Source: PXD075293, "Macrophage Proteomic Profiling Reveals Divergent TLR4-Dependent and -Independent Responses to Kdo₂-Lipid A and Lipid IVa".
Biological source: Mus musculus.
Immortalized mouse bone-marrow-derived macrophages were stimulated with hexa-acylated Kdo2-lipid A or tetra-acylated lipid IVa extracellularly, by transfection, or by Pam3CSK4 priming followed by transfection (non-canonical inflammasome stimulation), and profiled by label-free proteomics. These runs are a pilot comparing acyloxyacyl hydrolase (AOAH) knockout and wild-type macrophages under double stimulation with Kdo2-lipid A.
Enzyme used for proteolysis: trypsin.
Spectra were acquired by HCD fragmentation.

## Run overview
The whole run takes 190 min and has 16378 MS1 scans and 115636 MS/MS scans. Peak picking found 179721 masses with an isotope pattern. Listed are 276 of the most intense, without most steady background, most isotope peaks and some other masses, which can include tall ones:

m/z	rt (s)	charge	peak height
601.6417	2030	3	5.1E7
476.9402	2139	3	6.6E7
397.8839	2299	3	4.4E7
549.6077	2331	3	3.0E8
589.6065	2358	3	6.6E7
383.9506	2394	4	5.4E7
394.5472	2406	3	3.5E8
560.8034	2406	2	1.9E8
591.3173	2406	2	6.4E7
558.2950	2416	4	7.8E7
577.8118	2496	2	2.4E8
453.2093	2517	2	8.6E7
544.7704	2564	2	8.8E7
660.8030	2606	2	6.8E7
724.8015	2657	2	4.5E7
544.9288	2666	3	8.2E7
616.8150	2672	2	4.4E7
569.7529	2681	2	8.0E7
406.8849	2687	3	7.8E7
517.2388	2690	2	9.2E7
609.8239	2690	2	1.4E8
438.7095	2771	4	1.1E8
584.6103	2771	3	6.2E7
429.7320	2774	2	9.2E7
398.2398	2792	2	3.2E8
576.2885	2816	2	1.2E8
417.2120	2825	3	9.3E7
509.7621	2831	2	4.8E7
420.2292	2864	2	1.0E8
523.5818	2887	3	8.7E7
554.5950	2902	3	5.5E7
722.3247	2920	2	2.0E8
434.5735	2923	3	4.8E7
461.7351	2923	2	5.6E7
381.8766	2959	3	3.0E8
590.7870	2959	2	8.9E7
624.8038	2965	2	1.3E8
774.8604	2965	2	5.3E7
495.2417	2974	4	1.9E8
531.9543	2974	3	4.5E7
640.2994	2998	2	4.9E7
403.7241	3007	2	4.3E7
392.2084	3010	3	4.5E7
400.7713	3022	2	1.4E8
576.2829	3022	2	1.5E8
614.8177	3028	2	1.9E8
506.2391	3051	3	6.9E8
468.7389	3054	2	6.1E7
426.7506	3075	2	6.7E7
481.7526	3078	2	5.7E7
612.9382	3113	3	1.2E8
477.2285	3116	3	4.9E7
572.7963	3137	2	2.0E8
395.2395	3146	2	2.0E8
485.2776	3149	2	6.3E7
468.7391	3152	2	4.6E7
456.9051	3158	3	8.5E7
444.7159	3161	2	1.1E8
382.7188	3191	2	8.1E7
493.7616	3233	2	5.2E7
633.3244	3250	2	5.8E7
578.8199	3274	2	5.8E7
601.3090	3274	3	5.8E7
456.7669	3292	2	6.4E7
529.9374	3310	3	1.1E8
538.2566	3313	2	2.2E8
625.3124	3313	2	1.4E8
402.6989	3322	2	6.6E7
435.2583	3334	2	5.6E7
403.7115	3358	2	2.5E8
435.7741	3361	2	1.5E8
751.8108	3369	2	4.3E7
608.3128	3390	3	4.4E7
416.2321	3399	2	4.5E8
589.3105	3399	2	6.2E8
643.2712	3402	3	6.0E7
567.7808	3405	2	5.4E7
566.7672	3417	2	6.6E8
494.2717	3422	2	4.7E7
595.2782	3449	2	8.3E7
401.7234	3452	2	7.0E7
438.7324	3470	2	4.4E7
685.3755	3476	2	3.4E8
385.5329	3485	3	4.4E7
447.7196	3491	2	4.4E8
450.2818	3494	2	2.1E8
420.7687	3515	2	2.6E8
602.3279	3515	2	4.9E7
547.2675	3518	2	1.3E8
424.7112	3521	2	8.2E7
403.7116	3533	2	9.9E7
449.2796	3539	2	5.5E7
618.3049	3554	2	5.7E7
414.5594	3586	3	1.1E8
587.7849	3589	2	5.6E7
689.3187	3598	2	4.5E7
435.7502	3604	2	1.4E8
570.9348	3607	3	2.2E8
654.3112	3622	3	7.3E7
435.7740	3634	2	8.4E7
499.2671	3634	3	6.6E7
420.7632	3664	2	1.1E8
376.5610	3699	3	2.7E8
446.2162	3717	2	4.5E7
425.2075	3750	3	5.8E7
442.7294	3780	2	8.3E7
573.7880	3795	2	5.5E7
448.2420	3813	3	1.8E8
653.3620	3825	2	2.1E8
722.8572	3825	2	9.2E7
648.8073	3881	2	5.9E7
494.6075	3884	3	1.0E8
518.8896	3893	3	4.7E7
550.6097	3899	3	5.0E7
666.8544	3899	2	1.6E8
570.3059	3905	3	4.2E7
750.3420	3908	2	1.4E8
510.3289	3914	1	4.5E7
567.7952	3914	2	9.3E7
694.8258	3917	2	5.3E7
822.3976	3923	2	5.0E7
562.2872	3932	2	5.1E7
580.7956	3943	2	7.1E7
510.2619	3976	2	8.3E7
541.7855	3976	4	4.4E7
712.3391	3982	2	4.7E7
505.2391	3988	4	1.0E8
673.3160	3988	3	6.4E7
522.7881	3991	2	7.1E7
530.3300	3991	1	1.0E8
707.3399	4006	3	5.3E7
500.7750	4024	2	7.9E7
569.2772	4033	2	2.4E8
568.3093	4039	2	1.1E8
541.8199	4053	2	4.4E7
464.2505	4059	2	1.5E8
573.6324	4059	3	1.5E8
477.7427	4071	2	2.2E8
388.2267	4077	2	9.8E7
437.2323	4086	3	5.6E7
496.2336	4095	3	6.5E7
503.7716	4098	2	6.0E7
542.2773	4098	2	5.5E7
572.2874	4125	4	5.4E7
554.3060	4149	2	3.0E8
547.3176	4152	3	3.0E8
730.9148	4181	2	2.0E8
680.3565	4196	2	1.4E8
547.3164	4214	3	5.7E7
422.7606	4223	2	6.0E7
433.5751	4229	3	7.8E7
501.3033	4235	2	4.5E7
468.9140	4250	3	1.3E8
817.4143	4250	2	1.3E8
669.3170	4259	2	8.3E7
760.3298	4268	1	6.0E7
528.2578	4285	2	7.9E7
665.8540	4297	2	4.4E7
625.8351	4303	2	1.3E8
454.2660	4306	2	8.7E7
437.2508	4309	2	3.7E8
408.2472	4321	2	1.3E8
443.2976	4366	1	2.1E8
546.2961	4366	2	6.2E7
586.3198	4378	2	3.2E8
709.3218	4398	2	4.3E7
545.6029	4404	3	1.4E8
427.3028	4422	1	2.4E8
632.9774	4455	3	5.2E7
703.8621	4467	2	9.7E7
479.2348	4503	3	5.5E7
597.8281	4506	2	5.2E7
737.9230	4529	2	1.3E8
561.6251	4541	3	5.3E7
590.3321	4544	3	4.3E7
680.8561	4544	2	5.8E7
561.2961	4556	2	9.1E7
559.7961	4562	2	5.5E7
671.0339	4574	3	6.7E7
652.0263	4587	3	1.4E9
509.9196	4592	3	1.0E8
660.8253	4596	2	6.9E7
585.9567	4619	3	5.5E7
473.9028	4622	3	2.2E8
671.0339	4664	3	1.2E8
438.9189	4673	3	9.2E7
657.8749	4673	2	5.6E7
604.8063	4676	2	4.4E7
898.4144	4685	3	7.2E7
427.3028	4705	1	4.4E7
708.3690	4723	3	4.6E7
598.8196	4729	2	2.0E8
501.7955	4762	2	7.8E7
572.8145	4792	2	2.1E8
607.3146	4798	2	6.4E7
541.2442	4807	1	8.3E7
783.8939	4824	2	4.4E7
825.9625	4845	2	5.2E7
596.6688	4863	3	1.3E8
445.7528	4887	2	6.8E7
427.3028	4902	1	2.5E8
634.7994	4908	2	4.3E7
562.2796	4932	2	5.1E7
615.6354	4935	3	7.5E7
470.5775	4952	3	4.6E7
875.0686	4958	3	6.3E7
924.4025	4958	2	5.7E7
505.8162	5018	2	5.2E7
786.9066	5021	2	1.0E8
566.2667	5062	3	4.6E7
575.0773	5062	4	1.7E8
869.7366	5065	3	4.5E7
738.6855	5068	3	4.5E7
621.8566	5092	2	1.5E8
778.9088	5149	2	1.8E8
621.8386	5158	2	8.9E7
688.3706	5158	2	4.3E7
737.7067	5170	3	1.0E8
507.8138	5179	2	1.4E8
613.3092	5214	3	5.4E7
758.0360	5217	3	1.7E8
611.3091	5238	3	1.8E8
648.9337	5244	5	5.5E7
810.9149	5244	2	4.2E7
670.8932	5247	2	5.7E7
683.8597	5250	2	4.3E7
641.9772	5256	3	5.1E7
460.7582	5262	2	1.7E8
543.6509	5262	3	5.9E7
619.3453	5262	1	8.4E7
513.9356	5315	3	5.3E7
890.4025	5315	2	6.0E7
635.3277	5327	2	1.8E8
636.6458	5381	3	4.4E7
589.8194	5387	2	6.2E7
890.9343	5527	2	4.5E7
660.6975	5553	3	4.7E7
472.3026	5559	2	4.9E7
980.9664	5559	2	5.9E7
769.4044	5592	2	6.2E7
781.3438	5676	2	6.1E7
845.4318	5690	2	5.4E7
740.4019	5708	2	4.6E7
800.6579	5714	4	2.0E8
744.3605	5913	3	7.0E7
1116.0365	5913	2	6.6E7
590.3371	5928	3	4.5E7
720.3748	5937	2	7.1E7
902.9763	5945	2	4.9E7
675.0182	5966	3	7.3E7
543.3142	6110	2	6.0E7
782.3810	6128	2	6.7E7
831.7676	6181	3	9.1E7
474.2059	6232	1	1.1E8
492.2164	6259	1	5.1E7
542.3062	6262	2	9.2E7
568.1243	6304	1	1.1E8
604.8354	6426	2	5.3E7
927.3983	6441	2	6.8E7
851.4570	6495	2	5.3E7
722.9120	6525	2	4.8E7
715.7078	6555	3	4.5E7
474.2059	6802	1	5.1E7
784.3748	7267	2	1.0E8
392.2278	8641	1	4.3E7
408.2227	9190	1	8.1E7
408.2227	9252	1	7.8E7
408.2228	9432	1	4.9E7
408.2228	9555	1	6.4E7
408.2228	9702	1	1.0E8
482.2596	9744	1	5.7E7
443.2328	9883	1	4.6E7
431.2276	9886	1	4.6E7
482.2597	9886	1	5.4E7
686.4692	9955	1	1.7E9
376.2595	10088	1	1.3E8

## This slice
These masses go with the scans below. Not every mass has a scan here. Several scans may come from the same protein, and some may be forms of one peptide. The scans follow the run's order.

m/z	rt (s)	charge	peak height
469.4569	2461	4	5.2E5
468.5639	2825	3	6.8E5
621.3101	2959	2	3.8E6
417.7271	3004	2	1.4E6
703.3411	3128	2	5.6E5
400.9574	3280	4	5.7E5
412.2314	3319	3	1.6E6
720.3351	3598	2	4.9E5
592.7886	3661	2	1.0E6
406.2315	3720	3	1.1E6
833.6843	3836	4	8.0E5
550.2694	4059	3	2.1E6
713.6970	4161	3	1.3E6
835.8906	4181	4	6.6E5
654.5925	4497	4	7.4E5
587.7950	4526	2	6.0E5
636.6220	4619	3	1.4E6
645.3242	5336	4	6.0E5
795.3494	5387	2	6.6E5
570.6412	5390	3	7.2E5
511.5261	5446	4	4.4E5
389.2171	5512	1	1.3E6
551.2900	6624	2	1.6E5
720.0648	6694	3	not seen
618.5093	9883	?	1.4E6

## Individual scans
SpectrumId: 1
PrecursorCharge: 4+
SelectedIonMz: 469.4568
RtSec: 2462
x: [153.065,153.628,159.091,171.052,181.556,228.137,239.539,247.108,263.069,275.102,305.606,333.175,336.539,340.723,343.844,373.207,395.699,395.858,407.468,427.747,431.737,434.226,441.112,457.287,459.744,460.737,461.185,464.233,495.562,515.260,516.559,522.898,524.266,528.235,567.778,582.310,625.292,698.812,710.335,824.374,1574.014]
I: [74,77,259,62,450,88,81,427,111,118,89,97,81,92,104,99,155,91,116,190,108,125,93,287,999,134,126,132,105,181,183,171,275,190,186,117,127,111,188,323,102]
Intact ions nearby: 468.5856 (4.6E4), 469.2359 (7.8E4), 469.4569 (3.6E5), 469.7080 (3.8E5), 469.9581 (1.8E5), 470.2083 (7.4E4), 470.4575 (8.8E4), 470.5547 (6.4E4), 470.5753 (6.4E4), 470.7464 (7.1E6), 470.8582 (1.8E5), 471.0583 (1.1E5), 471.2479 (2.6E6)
Sequences that fit: {"EYWM[+15.9949]DSEGEM[+15.9949]KPGRK": "very strong, 99%"}
Protein: Activated RNA polymerase II transcriptional coactivator p15 (Sub1, P11031)
Labelled peaks:
159.091  W immonium
263.069  internal-M[+15.9949]D
275.102  b2-18
427.747  y8-64(2+)
457.287  y4
459.744  y8(2+)
461.185  b3-18
515.260  y9-18(2+)
524.266  y9(2+)
528.235  y13(3+)
567.778  y10(2+)
625.292  y11(2+)
698.812  y12(2+)

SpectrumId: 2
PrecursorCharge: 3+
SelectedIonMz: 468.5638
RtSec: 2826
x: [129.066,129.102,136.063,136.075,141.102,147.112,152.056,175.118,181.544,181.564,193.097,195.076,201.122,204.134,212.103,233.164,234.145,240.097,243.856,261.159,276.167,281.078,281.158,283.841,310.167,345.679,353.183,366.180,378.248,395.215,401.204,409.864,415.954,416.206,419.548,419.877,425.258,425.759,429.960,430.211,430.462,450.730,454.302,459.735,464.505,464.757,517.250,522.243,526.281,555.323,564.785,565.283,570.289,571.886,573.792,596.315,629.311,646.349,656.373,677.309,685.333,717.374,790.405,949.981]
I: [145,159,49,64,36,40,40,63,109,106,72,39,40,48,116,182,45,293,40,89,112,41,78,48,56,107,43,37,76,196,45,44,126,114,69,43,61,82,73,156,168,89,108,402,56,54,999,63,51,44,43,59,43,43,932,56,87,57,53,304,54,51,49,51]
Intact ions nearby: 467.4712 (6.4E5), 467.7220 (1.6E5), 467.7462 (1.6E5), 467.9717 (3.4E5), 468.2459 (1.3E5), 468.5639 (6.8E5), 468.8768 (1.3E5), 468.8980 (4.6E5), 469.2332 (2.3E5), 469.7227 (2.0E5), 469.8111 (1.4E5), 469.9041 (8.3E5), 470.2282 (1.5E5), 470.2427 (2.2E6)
Sequences that fit: {"EQLDEVERETR": "very strong, 99%"}
Protein: Intersectin-1 (Itsn1, Q9Z0R4)
Labelled peaks:
175.118  y1
240.097  b2-18
276.167  y2
281.158  y4(2+)
345.679  y5(2+)
353.183  b3-18
395.215  y6(2+)
450.730  y7-18(2+)
459.735  y7(2+)
517.250  y8(2+)
564.785  y9-18(2+)
565.283  y9-17(2+)
573.792  y9(2+)
629.311  y10-17(2+)

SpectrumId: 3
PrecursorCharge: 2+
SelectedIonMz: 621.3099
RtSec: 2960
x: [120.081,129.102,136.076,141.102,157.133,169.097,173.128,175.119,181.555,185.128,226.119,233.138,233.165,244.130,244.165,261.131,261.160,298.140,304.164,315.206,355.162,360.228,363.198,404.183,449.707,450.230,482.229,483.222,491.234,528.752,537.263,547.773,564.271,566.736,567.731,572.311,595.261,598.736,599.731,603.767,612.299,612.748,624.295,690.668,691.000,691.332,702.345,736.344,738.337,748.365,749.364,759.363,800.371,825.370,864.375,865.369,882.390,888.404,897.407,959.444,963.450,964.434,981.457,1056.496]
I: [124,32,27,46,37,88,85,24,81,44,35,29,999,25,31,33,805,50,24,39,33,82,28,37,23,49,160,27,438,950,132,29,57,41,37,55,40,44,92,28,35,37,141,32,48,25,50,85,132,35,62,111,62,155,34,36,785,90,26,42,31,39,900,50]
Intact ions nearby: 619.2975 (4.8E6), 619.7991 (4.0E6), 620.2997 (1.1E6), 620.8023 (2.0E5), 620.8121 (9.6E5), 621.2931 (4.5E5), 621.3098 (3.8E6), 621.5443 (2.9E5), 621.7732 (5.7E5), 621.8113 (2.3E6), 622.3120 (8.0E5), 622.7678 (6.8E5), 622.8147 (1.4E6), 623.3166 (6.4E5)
Sequences that fit: {"FIVGSNSSSSTR": "very strong, 99%"}
Protein: Glutamate--cysteine ligase regulatory subunit (Gclm, O09172)
Labelled peaks:
120.081  F immonium
175.119  y1
226.119  internal-VGS-18
233.165  a2
244.130  internal-VGS
261.160  b2
360.228  b3
363.198  y3
404.183  y8-18(2+)
450.230  y4
482.229  y10-18(2+)
491.234  y10(2+)
537.263  y5
547.773  y11(2+)
612.299  p-18(2+)
624.295  y6
738.337  y7
825.370  y8
864.375  y9-18
865.369  y9-17
882.390  y9
963.450  y10-18
964.434  y10-17
981.457  y10

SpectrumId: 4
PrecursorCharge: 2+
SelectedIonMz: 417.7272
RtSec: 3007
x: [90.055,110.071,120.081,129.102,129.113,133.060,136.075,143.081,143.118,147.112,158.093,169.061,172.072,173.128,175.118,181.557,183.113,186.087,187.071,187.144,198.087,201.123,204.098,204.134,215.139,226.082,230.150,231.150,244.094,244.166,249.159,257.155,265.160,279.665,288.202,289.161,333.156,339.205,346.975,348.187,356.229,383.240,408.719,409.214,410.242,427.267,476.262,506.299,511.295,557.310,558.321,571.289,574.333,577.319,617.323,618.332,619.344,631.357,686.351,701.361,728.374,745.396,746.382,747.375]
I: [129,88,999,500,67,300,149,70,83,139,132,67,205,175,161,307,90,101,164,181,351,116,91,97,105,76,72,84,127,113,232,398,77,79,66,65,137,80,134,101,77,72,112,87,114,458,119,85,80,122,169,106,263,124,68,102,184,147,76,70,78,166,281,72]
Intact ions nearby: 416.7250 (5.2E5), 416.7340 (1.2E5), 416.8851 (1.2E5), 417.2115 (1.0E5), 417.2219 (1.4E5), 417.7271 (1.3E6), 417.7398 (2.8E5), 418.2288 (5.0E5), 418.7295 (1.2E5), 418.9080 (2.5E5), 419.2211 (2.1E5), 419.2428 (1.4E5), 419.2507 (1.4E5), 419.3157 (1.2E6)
Sequences that fit: {"KLNAFGNA": "very strong, 98%"}
Protein: EH domain-containing protein 1 (Ehd1, Q9WVK4) (or a close relative)
Labelled peaks:
90.055  y1
120.081  F immonium
186.087  y2-18
187.071  y2-17
204.098  y2
244.094  y3-17
333.156  internal-NAF
339.205  b3-17
356.229  b3
408.719  p-18(2+)
409.214  p-17(2+)
410.242  b4-17
427.267  b4
557.310  b5-17
574.333  b5
631.357  b6
728.374  b7-17
745.396  b7

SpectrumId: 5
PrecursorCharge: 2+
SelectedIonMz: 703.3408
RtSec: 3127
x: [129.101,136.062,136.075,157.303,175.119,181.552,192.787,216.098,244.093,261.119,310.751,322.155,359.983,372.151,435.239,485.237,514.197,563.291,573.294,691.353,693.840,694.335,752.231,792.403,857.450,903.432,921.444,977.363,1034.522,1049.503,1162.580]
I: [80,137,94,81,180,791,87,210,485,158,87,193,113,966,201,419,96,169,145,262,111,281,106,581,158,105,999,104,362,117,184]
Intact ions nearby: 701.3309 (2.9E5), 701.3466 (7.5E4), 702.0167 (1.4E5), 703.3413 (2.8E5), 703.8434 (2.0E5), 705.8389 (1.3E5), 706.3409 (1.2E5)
Sequences that fit: {"[+57.0215]-ADQIETQQLM[+15.9949]R": "moderate, 75%", "none of these": "very weak, 25%"}
Protein: EH domain-containing protein 1 (Ehd1, Q9WVK4) (or a close relative), if the peptide is right
Labelled peaks:
175.119  y1
216.098  a2
244.093  b2
322.155  y2
372.151  b3
435.239  y3
485.237  b4
563.291  y4
691.353  y5
694.335  p-18(2+)
792.403  y6
857.450  y7-64
903.432  y7-18
921.444  y7
1034.522  y8
1162.580  y9

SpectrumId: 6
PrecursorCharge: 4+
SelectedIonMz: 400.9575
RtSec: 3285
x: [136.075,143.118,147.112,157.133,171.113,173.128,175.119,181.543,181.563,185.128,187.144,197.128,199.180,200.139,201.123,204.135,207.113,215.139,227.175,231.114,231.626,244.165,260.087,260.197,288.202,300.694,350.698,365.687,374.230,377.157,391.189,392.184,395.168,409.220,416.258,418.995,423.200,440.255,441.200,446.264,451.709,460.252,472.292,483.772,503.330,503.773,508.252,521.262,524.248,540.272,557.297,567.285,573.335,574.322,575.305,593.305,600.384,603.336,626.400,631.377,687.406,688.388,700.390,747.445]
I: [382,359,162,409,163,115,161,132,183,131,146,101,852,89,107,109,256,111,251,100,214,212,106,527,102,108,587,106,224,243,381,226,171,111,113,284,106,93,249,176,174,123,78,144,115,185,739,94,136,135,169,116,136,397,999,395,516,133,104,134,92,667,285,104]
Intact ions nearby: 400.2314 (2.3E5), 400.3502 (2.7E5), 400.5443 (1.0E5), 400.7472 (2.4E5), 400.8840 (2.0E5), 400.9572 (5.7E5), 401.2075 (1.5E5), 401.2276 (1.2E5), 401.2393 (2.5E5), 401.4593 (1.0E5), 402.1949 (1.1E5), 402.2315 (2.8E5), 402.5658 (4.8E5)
Sequences that fit: {"EHQISSGDFPSLRK": "very strong, 99%"}
Protein: EH domain-containing protein 1 (Ehd1, Q9WVK4)
Labelled peaks:
147.112  y1
200.139  y3-17(2+)
300.694  y5(2+)
374.230  y6(2+)
377.157  b3-18
395.168  b3
460.252  y8(2+)
503.330  y4
503.773  y9(2+)
508.252  b4
600.384  y5
747.445  y6

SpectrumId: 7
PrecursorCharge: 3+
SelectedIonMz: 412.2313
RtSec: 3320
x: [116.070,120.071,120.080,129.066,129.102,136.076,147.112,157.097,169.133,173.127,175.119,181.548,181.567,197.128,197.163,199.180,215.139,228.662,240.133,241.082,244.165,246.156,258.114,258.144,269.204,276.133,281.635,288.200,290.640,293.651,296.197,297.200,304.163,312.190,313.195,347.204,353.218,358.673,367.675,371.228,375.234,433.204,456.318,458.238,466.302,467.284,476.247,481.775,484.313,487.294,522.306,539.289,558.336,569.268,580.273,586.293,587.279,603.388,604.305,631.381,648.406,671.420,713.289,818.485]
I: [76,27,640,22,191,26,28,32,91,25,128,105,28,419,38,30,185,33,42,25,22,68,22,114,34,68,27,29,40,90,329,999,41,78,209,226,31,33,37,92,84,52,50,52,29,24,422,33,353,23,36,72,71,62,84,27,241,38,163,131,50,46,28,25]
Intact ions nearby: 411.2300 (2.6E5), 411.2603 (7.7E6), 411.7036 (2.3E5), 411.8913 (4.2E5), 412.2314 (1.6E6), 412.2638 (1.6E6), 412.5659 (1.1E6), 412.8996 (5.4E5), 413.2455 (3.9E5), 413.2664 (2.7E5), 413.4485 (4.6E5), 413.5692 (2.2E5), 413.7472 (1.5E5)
Sequences that fit: {"KELIFQETAR": "very strong, 99%"}
Protein: Mitogen-activated protein kinase 3 (Mapk3, Q63844)
Labelled peaks:
120.080  F immonium
175.119  y1
240.133  b2-18
246.156  y2
258.144  b2
276.133  internal-FQ
293.651  y5-18(2+)
347.204  y3
353.218  b3-18
367.675  y6-17(2+)
371.228  b3
456.318  a4
458.238  y4-18
466.302  b4-18
467.284  b4-17
476.247  y4
484.313  b4
586.293  y5-18
587.279  y5-17
603.388  a5
604.305  y5
631.381  b5

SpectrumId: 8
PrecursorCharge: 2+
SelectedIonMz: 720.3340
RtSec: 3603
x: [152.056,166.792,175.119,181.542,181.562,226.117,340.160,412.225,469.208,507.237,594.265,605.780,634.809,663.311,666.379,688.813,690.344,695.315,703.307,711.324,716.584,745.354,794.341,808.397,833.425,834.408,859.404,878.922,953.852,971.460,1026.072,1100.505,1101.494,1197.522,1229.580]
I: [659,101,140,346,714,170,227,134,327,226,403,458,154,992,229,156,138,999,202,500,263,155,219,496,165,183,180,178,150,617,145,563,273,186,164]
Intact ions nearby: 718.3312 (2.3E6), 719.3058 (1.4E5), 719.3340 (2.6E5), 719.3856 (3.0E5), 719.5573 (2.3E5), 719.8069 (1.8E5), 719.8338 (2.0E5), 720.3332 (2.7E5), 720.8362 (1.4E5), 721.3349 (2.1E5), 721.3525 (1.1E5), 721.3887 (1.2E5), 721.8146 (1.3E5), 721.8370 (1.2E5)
Sequences that fit: {"NPQEYLTSTAC[+57.0215]R": "very strong, 99%"}
Protein: SWI/SNF complex subunit SMARCC1 (Smarcc1, P97496) (or a close relative)
Labelled peaks:
175.119  y1
226.117  internal-PQ
340.160  b3
469.208  b4
507.237  y4
594.265  y5
605.780  y10-18(2+)
663.311  y11(2+)
695.315  y6
711.324  p-18(2+)
745.354  b6
808.397  y7
971.460  y8
1100.505  y9

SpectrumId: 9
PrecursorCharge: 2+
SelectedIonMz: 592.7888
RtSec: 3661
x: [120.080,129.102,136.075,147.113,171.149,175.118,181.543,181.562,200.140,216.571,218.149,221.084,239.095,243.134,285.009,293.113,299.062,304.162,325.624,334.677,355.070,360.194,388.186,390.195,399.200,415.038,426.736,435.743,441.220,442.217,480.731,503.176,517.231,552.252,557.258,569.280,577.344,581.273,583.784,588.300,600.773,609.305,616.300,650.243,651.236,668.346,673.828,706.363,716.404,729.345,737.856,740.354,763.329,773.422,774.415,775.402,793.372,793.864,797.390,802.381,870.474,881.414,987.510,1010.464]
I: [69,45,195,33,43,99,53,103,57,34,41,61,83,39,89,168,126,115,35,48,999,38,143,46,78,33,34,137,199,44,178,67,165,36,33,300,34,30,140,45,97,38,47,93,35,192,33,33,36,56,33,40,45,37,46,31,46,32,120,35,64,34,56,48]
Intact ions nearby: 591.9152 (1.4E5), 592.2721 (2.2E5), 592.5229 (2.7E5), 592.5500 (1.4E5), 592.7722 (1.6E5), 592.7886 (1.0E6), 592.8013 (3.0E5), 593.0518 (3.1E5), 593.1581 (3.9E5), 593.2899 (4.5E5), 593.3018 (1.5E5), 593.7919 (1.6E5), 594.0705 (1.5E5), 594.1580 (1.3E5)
Sequences that fit: {"[-17.0265]-QLYEVQHER": "very strong, 99%"}
Protein: 2'-5'-oligoadenylate synthase 1A (Oas1a, P11928)
Labelled peaks:
136.075  Y immonium
175.118  y1
304.162  y2
334.677  y5(2+)
360.194  a3
388.186  b3
390.195  y6-18(2+)
399.200  y6(2+)
441.220  y3
480.731  y7(2+)
517.231  b4
552.252  y4-17
569.280  y4
583.784  p-18(2+)
588.300  a5
616.300  b5
668.346  y5
797.390  y6
881.414  b7
1010.464  b8

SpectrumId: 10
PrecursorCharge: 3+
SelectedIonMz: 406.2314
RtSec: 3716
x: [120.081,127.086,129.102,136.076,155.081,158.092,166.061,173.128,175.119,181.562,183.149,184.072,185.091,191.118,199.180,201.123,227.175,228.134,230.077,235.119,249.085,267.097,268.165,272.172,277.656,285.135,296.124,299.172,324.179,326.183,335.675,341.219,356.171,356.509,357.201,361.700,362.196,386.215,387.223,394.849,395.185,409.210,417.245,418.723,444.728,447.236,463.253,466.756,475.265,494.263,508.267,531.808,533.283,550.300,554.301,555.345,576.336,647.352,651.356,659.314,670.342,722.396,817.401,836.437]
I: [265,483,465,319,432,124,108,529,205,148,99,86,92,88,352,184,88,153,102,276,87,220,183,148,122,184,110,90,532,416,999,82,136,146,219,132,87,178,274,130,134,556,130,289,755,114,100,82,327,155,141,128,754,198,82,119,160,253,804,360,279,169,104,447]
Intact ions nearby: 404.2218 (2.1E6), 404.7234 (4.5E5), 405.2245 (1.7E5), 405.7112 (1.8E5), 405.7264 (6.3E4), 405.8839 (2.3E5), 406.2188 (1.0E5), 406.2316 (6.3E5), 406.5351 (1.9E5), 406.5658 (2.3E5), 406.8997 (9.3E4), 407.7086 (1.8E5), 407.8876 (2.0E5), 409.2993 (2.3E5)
Sequences that fit: {"GPLINAPHLER": "very strong, 99%"}
Protein: 4-trimethylaminobutyraldehyde dehydrogenase (Aldh9a1, Q9JLJ2)
Labelled peaks:
127.086  a2
155.081  b2
158.092  y1-17
175.119  y1
268.165  b3
277.656  y4(2+)
299.172  internal-INA
326.183  y5(2+)
341.219  internal-LIN
361.700  y6(2+)
387.223  y10(3+)
417.245  y3
418.723  y7(2+)
466.756  y8-17(2+)
475.265  y8(2+)
531.808  y9(2+)
554.301  y4
651.356  y5
722.396  y6
836.437  y7

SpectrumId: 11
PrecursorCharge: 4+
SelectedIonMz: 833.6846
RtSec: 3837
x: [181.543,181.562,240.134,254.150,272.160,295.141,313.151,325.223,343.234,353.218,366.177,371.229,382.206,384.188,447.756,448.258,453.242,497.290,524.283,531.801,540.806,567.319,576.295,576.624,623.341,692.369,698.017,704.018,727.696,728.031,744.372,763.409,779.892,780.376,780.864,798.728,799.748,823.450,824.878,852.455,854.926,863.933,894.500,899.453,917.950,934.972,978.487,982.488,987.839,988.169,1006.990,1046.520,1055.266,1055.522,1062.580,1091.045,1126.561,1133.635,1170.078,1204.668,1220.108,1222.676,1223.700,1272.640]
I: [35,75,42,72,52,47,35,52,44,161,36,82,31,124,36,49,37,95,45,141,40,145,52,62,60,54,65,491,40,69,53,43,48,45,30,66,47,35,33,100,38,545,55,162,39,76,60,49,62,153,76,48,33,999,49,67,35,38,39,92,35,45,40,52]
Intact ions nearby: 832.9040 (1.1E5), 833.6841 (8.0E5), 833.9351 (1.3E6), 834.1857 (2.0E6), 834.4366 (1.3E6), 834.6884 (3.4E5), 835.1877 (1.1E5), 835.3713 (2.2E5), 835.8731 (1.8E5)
Sequences that fit: {"LASVPAGGAVAVSAAPGSAAPAAGSAPAAAEEKK[+57.0215]DEK": "very weak, 15%", "LASVPAGGAVAVSAAPGSAAPAAGSAPAAAEEKKDE[+57.0215]K": "very weak, 10%", "LASVPAGGAVAVSAAPGSAAPAAGSAPAAAEEKKD[+57.0215]EK": "very weak, 5%", "none of these": "moderate, 70%"}
Protein: Large ribosomal subunit protein P2 (Rplp2, P99027), if the peptide is right
Labelled peaks (top candidate):
240.134  internal-AAP
254.150  b3-18
272.160  b3
313.151  internal-APGS
343.234  a4
353.218  b4-18
371.229  b4
384.188  internal-PGSAA
453.242  internal-PAGGAV
576.295  y4
704.018  y22(3+)
727.696  y23(3+)
728.031  y23(3+) 13C
744.372  y14(2+)
779.892  y15(2+)
780.376  y25(3+)
854.926  y17-18(2+)
863.933  y17(2+)
894.500  b11
899.453  y18(2+)
934.972  y19(2+)
978.487  y20(2+)
987.839  y33(3+)
988.169  y33(3+) 13C
1006.990  y21(2+)
1046.520  y22-18(2+)
1055.522  y22(2+)
1062.580  b13-18
1091.045  y23(2+)
1126.561  y24(2+)
1133.635  b14-18
1170.078  y25(2+)
1204.668  b15-18
1222.676  b15
1272.640  y11

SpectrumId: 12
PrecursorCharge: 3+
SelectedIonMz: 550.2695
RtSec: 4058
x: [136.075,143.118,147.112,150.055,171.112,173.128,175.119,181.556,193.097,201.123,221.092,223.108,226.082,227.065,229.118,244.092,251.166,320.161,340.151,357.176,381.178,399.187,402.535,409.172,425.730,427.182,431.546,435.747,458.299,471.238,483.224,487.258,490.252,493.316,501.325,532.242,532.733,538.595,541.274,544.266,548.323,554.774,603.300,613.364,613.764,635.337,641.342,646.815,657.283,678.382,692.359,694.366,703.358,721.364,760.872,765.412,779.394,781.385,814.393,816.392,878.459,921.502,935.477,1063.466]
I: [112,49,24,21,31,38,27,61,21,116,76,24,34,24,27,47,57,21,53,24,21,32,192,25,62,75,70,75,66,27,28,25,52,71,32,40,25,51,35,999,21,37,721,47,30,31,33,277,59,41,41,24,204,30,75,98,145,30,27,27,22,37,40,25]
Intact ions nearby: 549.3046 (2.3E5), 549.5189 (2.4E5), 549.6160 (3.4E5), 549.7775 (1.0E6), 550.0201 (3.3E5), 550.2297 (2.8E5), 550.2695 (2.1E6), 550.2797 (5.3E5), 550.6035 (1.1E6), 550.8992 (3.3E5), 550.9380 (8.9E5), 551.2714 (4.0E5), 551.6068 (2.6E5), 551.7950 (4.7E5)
Sequences that fit: {"QDLSPEEAYDLGRR": "very strong, 99%"}
Protein: Proteasome subunit beta type-8 (Psmb8, P28063)
Labelled peaks:
136.075  Y immonium
143.118  internal-LG-28
171.112  internal-LG
173.128  internal-LS-28
175.119  y1
201.123  internal-LS
226.082  b2-18
227.065  b2-17
229.118  internal-DL
244.092  b2
251.166  y4(2+)
340.151  b3-17
357.176  b3
425.730  y7(2+)
427.182  b4-17
431.546  y11(3+)
490.252  y8(2+)
501.325  y4
544.266  p-18(3+)
554.774  y9(2+)
603.300  y10(2+)
646.815  y11(2+)
703.358  y12(2+)
760.872  y13(2+)

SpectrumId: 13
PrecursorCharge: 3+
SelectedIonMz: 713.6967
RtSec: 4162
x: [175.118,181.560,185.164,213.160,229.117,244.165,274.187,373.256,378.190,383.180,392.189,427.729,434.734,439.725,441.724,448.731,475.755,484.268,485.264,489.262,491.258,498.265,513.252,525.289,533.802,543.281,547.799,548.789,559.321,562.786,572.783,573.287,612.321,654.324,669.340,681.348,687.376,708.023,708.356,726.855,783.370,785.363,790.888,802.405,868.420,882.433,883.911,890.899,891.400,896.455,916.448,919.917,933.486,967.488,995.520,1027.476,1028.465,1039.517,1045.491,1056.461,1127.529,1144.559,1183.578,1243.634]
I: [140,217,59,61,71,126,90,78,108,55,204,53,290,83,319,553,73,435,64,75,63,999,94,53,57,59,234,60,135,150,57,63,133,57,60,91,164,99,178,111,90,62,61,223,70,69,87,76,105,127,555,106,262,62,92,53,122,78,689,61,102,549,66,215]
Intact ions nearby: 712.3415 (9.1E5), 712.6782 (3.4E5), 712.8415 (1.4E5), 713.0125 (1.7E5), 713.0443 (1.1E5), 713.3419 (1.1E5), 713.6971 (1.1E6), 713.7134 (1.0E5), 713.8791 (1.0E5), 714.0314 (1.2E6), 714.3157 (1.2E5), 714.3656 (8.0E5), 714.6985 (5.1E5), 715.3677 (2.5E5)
Sequences that fit: {"M[+15.9949]AKPE[-18.0106]EVLVVENDQGEVVR": "weak, 40%", "M[+15.9949]AKPEE[-18.0106]VLVVENDQGEVVR": "weak, 40%", "none of these": "very weak, 20%"}
Protein: Exportin-1 (Xpo1, Q6P5F9), if the peptide is right
Labelled peaks (top candidate):
175.118  y1
185.164  internal-VL-28
213.160  internal-VL
229.117  internal-EV
274.187  y2
373.256  y3
383.180  b7-18(2+)
392.189  b7(2+)
439.725  b8-18(2+)
448.731  b8(2+)
489.262  b9-18(2+)
491.258  b5-64
498.265  b9(2+)
547.799  b10(2+)
559.321  y5
572.783  y10(2+)
573.287  y10(2+) 13C
612.321  b11(2+)
669.340  b12(2+)
687.376  y6
708.023  p-17(3+)
708.356  p-17(3+) 13C
726.855  b13(2+)
783.370  b7
790.888  b14(2+)
802.405  y7
883.911  b16(2+)
896.455  b8
916.448  y8
995.520  b9
1027.476  y9-18
1028.465  y9-17
1045.491  y9
1127.529  y10-17
1144.559  y10
1243.634  y11

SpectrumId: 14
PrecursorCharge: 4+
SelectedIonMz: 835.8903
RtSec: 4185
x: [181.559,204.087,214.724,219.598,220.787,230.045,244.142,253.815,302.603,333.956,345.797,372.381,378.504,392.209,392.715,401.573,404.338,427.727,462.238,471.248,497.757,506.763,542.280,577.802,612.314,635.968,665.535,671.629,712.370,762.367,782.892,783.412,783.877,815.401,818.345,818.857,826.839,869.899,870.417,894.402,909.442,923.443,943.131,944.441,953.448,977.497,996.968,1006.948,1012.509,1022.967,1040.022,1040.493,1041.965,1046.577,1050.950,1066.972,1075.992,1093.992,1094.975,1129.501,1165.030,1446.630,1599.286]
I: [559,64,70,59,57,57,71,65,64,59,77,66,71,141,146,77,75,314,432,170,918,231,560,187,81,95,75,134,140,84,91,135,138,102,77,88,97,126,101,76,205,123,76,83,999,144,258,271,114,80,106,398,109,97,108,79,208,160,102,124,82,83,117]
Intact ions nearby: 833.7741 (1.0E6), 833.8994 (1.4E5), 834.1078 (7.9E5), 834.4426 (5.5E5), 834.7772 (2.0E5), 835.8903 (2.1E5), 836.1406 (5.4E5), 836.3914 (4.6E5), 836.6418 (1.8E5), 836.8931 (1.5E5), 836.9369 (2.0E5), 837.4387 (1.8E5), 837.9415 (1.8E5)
Sequences that fit: {"RPAASSAAAASAAASSPAGGGGEAQELLEH[+15.9949]C[+57.0215]GVC[+57.0215]R": "very weak, 25%", "RPAASSAAAASAAASSP[+15.9949]AGGGGEAQELLEHC[+57.0215]GVC[+57.0215]R": "very weak, 5%", "none of these": "moderate, 70%"}
Protein: Transcription intermediary factor 1-beta (Trim28, Q62318), if the peptide is right
Labelled peaks (top candidate):
392.209  b9(2+)
427.727  b10(2+)
462.238  b11-18(2+)
471.248  b11(2+)
497.757  b12-18(2+)
506.763  b12(2+)
542.280  b13(2+)
577.802  b14(2+)
612.314  b15-18(2+)
671.629  y19(3+)
712.370  b8
783.412  b9
894.402  y16(2+)
953.448  y30(3+)
1006.948  y19(2+)
1012.509  b12
1041.965  y20-17(2+)
1093.992  y21(2+)
1129.501  y22(2+)
1165.030  y23(2+)

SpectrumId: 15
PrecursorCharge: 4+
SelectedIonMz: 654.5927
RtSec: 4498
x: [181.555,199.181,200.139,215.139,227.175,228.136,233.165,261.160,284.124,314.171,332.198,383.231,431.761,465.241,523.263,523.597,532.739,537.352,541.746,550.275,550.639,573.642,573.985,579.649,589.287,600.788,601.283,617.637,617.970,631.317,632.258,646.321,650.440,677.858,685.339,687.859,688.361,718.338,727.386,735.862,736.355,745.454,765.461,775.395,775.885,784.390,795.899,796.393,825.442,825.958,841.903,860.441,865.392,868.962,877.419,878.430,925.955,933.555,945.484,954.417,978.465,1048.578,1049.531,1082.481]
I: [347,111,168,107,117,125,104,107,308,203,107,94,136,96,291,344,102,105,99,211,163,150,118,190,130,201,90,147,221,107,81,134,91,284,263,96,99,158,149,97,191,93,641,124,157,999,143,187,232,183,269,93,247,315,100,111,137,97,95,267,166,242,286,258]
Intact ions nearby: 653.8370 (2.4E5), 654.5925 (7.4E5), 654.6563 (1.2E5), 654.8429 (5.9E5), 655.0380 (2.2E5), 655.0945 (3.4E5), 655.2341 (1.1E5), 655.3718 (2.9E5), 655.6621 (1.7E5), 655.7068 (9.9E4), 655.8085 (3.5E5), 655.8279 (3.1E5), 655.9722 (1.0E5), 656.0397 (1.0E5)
Sequences that fit: {"ARPVILDPADPTGNVAGGNPEGWRR": "strong, 90%"}
Protein: 2'-5'-oligoadenylate synthase 1A (Oas1a, P11928)
Labelled peaks:
228.136  internal-VAG
284.124  internal-DPA
383.231  b7(2+)
431.761  b8(2+)
523.263  y15(3+)
523.597  y15(3+) 13C
537.352  b5
550.275  y10(2+)
617.637  y18(3+)
617.970  y18(3+) 13C
650.440  b6
685.339  y13(2+)
735.862  y14(2+)
765.461  b7
775.885  y15-17(2+)
784.390  y15(2+)
841.903  y16(2+)
877.419  y17(2+)
925.955  y18(2+)
933.555  b9
1048.578  b10

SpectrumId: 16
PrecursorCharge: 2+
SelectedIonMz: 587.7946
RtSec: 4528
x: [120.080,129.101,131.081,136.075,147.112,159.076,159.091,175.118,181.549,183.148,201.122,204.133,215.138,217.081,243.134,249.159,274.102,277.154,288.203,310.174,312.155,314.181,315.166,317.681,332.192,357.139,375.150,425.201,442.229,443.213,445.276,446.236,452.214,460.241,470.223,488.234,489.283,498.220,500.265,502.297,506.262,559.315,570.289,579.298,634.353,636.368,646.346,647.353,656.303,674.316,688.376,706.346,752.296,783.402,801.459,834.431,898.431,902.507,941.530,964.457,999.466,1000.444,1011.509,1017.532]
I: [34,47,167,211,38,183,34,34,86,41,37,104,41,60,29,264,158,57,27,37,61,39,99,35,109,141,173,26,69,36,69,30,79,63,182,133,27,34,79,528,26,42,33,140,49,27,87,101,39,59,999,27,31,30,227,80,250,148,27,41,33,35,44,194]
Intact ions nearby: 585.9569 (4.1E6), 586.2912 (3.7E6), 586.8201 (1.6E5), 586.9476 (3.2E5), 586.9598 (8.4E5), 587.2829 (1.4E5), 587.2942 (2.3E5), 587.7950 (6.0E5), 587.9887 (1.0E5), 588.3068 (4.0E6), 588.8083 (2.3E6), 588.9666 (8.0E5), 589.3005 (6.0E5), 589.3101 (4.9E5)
Sequences that fit: {"YLDM[+15.9949]LNVYK": "strong, 90%"}
Protein: Exportin-1 (Xpo1, Q6P5F9)
Labelled peaks:
129.101  y1-18
136.075  Y immonium
147.112  y1
249.159  a2
277.154  b2
310.174  y2
506.262  y8(2+)
636.368  y5
783.402  y6
834.431  y7-64
898.431  y7
1011.509  y8

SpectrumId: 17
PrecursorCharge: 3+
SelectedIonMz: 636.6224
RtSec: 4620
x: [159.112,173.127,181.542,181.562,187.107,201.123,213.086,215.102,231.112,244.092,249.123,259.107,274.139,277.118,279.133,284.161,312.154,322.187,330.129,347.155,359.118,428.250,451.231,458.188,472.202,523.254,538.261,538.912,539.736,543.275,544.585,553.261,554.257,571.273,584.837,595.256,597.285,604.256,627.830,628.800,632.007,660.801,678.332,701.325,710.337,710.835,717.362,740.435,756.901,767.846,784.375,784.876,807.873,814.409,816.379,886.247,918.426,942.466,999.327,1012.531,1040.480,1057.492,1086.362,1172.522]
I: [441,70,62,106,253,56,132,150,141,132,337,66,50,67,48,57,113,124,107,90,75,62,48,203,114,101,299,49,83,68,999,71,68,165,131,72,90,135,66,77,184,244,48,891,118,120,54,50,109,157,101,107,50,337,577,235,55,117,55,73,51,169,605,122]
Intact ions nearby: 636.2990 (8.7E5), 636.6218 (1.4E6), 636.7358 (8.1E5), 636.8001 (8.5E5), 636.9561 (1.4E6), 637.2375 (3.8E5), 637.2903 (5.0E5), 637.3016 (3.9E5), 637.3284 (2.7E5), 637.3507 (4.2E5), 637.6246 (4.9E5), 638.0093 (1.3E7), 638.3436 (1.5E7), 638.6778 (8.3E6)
Sequences that fit: {"EFPDVLEC[+57.0215]TM[+15.9949]SHAVEK": "strong, 90%"}
Protein: Glutamate--cysteine ligase regulatory subunit (Gclm, O09172)
Labelled peaks:
249.123  a2
259.107  b2-18
277.118  b2
312.154  internal-PDV
428.250  y4-18
539.736  y9(2+)
544.585  y14(3+)
595.256  y10-18(2+)
604.256  y10(2+)
628.800  y11-64(2+)
660.801  y11(2+)
678.332  y12-64(2+)
701.325  y12-18(2+)
710.337  y12(2+)
710.835  y12(2+) 13C
767.846  y13(2+)
784.375  y14-64(2+)
784.876  y14-64(2+) 13C
816.379  y14(2+)
918.426  y8
Likely interfering peptide: VDDQIYSEFR, charge 2, m/z 636.30; its peaks: b2 215.102, y2 322.187, b3 330.129, y3 451.231, b4 458.188, y4 538.261, b5 571.273, y6 814.409, y7 942.466, y8 1057.492, y9 1172.522

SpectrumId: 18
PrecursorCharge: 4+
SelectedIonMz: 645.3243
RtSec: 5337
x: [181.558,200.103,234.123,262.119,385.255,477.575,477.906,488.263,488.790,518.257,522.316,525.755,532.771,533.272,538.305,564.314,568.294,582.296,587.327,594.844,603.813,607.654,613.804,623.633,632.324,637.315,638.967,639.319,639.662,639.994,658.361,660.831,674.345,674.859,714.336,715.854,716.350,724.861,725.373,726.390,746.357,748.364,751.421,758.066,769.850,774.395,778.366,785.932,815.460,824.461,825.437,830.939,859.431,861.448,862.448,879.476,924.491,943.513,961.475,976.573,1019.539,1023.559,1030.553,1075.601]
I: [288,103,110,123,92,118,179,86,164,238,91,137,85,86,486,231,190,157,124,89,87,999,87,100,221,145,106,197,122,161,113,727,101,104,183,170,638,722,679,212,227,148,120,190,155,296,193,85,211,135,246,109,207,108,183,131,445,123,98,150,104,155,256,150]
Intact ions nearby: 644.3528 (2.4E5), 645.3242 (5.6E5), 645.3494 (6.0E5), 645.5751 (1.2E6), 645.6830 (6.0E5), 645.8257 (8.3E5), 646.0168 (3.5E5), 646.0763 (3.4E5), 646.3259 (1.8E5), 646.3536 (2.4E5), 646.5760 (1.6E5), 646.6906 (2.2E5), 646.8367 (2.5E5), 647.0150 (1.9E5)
Sequences that fit: {"AGAPPGLFNVVQGGAATGQFLC[+57.0215]H[+15.9949]HR": "very weak, 15%", "AGAPPGLFNVVQGGAATGQFLC[+57.0215]HH[+15.9949]R": "very weak, 15%", "none of these": "moderate, 70%"}
Protein: 4-trimethylaminobutyraldehyde dehydrogenase (Aldh9a1, Q9JLJ2), if the peptide is right
Labelled peaks (top candidate):
200.103  b3
564.314  b7
714.336  y13(2+)
769.850  y14-17(2+)
778.366  y14(2+)
825.437  b9
924.491  b10
1023.559  b11

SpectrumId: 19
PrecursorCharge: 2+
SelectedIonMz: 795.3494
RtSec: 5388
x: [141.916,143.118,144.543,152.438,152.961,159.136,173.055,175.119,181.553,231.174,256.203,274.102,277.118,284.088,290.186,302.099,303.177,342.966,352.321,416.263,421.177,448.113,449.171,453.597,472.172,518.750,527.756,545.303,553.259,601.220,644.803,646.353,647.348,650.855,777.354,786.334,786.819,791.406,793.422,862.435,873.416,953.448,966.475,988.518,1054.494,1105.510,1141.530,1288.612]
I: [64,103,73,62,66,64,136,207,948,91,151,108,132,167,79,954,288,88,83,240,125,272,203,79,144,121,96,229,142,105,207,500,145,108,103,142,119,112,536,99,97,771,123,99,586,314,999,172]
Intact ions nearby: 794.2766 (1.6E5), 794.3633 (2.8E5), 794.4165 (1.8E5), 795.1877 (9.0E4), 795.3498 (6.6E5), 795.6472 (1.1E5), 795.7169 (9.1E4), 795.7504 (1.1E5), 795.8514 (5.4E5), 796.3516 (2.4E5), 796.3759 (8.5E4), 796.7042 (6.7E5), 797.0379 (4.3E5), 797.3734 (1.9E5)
Sequences that fit: {"DGEFSTC[+57.0215]FTELQR": "very strong, 99%"}
Protein: 2'-5'-oligoadenylate synthase 1A (Oas1a, P11928)
Labelled peaks:
173.055  b2
175.119  y1
274.102  a3
277.118  internal-EF
284.088  b3-18
302.099  b3
303.177  y2
416.263  y3
449.171  b4
518.750  y8-18(2+)
527.756  y8(2+)
545.303  y4
644.803  y10(2+)
646.353  y5
786.334  p-18(2+)
793.422  y6
953.448  y7
1054.494  y8
1141.530  y9
1288.612  y10

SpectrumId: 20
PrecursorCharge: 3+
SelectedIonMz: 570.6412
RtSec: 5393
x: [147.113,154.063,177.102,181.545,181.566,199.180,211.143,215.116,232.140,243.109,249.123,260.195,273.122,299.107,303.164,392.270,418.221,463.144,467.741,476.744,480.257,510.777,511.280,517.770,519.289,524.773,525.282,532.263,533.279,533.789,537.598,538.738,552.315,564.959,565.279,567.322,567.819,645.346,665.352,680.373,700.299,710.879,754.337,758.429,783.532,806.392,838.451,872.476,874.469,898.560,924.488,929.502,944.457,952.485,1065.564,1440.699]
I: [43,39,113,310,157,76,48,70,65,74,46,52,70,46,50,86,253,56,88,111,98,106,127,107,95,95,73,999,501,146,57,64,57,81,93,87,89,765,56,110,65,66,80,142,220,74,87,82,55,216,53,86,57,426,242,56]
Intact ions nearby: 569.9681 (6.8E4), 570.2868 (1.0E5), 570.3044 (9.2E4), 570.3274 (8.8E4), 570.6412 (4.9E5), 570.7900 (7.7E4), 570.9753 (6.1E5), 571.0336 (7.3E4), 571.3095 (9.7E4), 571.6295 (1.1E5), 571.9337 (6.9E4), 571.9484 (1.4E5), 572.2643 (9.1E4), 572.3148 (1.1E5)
Sequences that fit: {"STLHLQTGNLLNWGR": "very strong, 99%"}
Protein: Glutamate--cysteine ligase regulatory subunit (Gclm, O09172)
Labelled peaks:
215.116  y2-17
232.140  y2
273.122  internal-TGN
418.221  y3
467.741  b9-18(2+)
476.744  b9(2+)
480.257  internal-HLQT
524.773  b10-17(2+)
532.263  y4
552.315  b5
564.959  p-17(3+)
645.346  y5
680.373  b6
758.429  y6
838.451  b8
872.476  y7
924.488  a9
929.502  y8
952.485  b9
1065.564  b10

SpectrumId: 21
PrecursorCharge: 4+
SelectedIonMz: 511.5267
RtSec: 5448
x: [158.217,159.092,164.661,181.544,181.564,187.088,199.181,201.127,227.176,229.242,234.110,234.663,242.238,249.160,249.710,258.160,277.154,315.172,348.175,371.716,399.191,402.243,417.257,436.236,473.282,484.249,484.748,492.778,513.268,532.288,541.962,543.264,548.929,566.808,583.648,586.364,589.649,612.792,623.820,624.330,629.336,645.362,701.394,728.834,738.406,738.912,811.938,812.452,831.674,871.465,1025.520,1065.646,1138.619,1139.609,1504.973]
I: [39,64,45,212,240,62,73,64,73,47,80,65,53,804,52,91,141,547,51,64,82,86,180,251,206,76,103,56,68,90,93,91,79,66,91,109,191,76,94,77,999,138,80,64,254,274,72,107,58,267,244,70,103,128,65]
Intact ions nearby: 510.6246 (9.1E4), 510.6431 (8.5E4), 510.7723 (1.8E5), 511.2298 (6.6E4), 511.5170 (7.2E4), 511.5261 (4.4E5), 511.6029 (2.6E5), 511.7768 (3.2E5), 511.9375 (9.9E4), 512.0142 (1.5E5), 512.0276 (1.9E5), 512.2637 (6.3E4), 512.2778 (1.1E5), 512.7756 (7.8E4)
Sequences that fit: {"YIGSFWSHPLLIPDNRK": "very strong, 99%"}
Protein: EH domain-containing protein 1 (Ehd1, Q9WVK4) (or a close relative)
Labelled peaks:
159.092  W immonium
199.181  internal-LL-28
227.176  internal-LL
249.160  a2
277.154  b2
315.172  y5(2+)
371.716  y6(2+)
417.257  y3
532.288  y4
589.649  y15(3+)
629.336  y5
645.362  y11(2+)
738.406  y12(2+)
738.912  y12(2+) 13C
811.938  y13(2+)
1065.646  y9

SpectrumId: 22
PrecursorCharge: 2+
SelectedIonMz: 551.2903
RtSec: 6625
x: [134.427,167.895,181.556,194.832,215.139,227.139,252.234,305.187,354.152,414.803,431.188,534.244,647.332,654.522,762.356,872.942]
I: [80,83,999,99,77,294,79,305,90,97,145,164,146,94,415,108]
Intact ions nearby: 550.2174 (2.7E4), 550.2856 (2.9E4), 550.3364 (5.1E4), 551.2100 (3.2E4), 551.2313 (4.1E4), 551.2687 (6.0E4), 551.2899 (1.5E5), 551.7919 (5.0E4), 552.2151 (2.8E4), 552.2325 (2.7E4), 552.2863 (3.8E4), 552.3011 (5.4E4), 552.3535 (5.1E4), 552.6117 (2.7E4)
Sequences that fit: {"[+42.0106]-ALLDLC[+57.0215]GAAR": "strong, 90%"}
Protein: Proteasome subunit beta type-8 (Psmb8, P28063)
Labelled peaks:
227.139  b2
534.244  y5
647.332  y6
762.356  y7

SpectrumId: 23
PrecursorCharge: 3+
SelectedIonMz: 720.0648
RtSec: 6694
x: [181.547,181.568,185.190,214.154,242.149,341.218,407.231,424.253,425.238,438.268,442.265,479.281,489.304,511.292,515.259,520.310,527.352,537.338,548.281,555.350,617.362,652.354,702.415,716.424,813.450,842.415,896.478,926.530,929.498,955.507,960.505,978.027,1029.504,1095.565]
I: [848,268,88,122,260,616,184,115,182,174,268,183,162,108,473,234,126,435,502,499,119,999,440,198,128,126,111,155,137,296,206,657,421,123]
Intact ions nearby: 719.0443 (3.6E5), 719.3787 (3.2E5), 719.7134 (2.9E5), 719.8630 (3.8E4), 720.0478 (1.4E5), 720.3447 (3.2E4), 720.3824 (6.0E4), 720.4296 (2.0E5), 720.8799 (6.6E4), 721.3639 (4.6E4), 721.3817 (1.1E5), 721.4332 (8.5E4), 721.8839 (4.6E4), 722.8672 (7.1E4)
Sequences that fit: none found

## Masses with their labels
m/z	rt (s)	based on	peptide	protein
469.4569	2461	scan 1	EYWM[+15.9949]DSEGEM[+15.9949]KPGRK	Sub1
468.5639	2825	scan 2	EQLDEVERETR	Itsn1
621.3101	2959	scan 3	FIVGSNSSSSTR	Gclm
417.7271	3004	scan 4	KLNAFGNA	Ehd1 (or a close relative)
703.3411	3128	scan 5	[+57.0215]-ADQIETQQLM[+15.9949]R (uncertain)	Ehd1 (or a close relative), if the peptide is right
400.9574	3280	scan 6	EHQISSGDFPSLRK	Ehd1
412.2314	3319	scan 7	KELIFQETAR	Mapk3
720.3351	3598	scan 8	NPQEYLTSTAC[+57.0215]R	Smarcc1 (or a close relative)
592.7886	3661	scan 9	[-17.0265]-QLYEVQHER	Oas1a
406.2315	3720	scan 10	GPLINAPHLER	Aldh9a1
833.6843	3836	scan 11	LASVPAGGAVAVSAAPGSAAPAAGSAPAAAEEKK[+57.0215]DEK (only a guess)	Rplp2, if the peptide is right
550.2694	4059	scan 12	QDLSPEEAYDLGRR	Psmb8
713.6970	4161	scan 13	M[+15.9949]AKPE[-18.0106]EVLVVENDQGEVVR (only a guess)	Xpo1, if the peptide is right
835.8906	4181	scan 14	RPAASSAAAASAAASSPAGGGGEAQELLEH[+15.9949]C[+57.0215]GVC[+57.0215]R (only a guess)	Trim28, if the peptide is right
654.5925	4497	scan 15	ARPVILDPADPTGNVAGGNPEGWRR	Oas1a
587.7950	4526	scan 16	YLDM[+15.9949]LNVYK	Xpo1
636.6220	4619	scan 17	EFPDVLEC[+57.0215]TM[+15.9949]SHAVEK	Gclm
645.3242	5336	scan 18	AGAPPGLFNVVQGGAATGQFLC[+57.0215]H[+15.9949]HR (only a guess)	Aldh9a1, if the peptide is right
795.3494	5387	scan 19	DGEFSTC[+57.0215]FTELQR	Oas1a
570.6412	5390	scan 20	STLHLQTGNLLNWGR	Gclm
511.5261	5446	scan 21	YIGSFWSHPLLIPDNRK	Ehd1 (or a close relative)
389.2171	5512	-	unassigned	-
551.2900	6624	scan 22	[+42.0106]-ALLDLC[+57.0215]GAAR	Psmb8
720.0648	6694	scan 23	unassigned	-
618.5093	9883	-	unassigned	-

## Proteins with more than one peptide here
- Scans 3, 17 and 20: 3 peptides of Glutamate--cysteine ligase regulatory subunit (Gclm, O09172). These scans cover residues 16-30, 65-80 and 96-107 of its 274 residues.
- Scans 4, 6 and 21: 3 peptides of EH domain-containing protein 1 (Ehd1, Q9WVK4). These scans cover residues 124-131, 253-269 and 345-358 of its 534 residues. 2 of the peptides could also come from a close relative. Scan 5 may belong here too.
- Scans 9, 15 and 19: 3 peptides of 2'-5'-oligoadenylate synthase 1A (Oas1a, P11928). These scans cover residues 106-114, 184-196 and 296-320 of its 367 residues.
- Scans 12 and 22: 2 peptides of Proteasome subunit beta type-8 (Psmb8, P28063). These scans cover residues 2-11 and 217-230 of its 276 residues.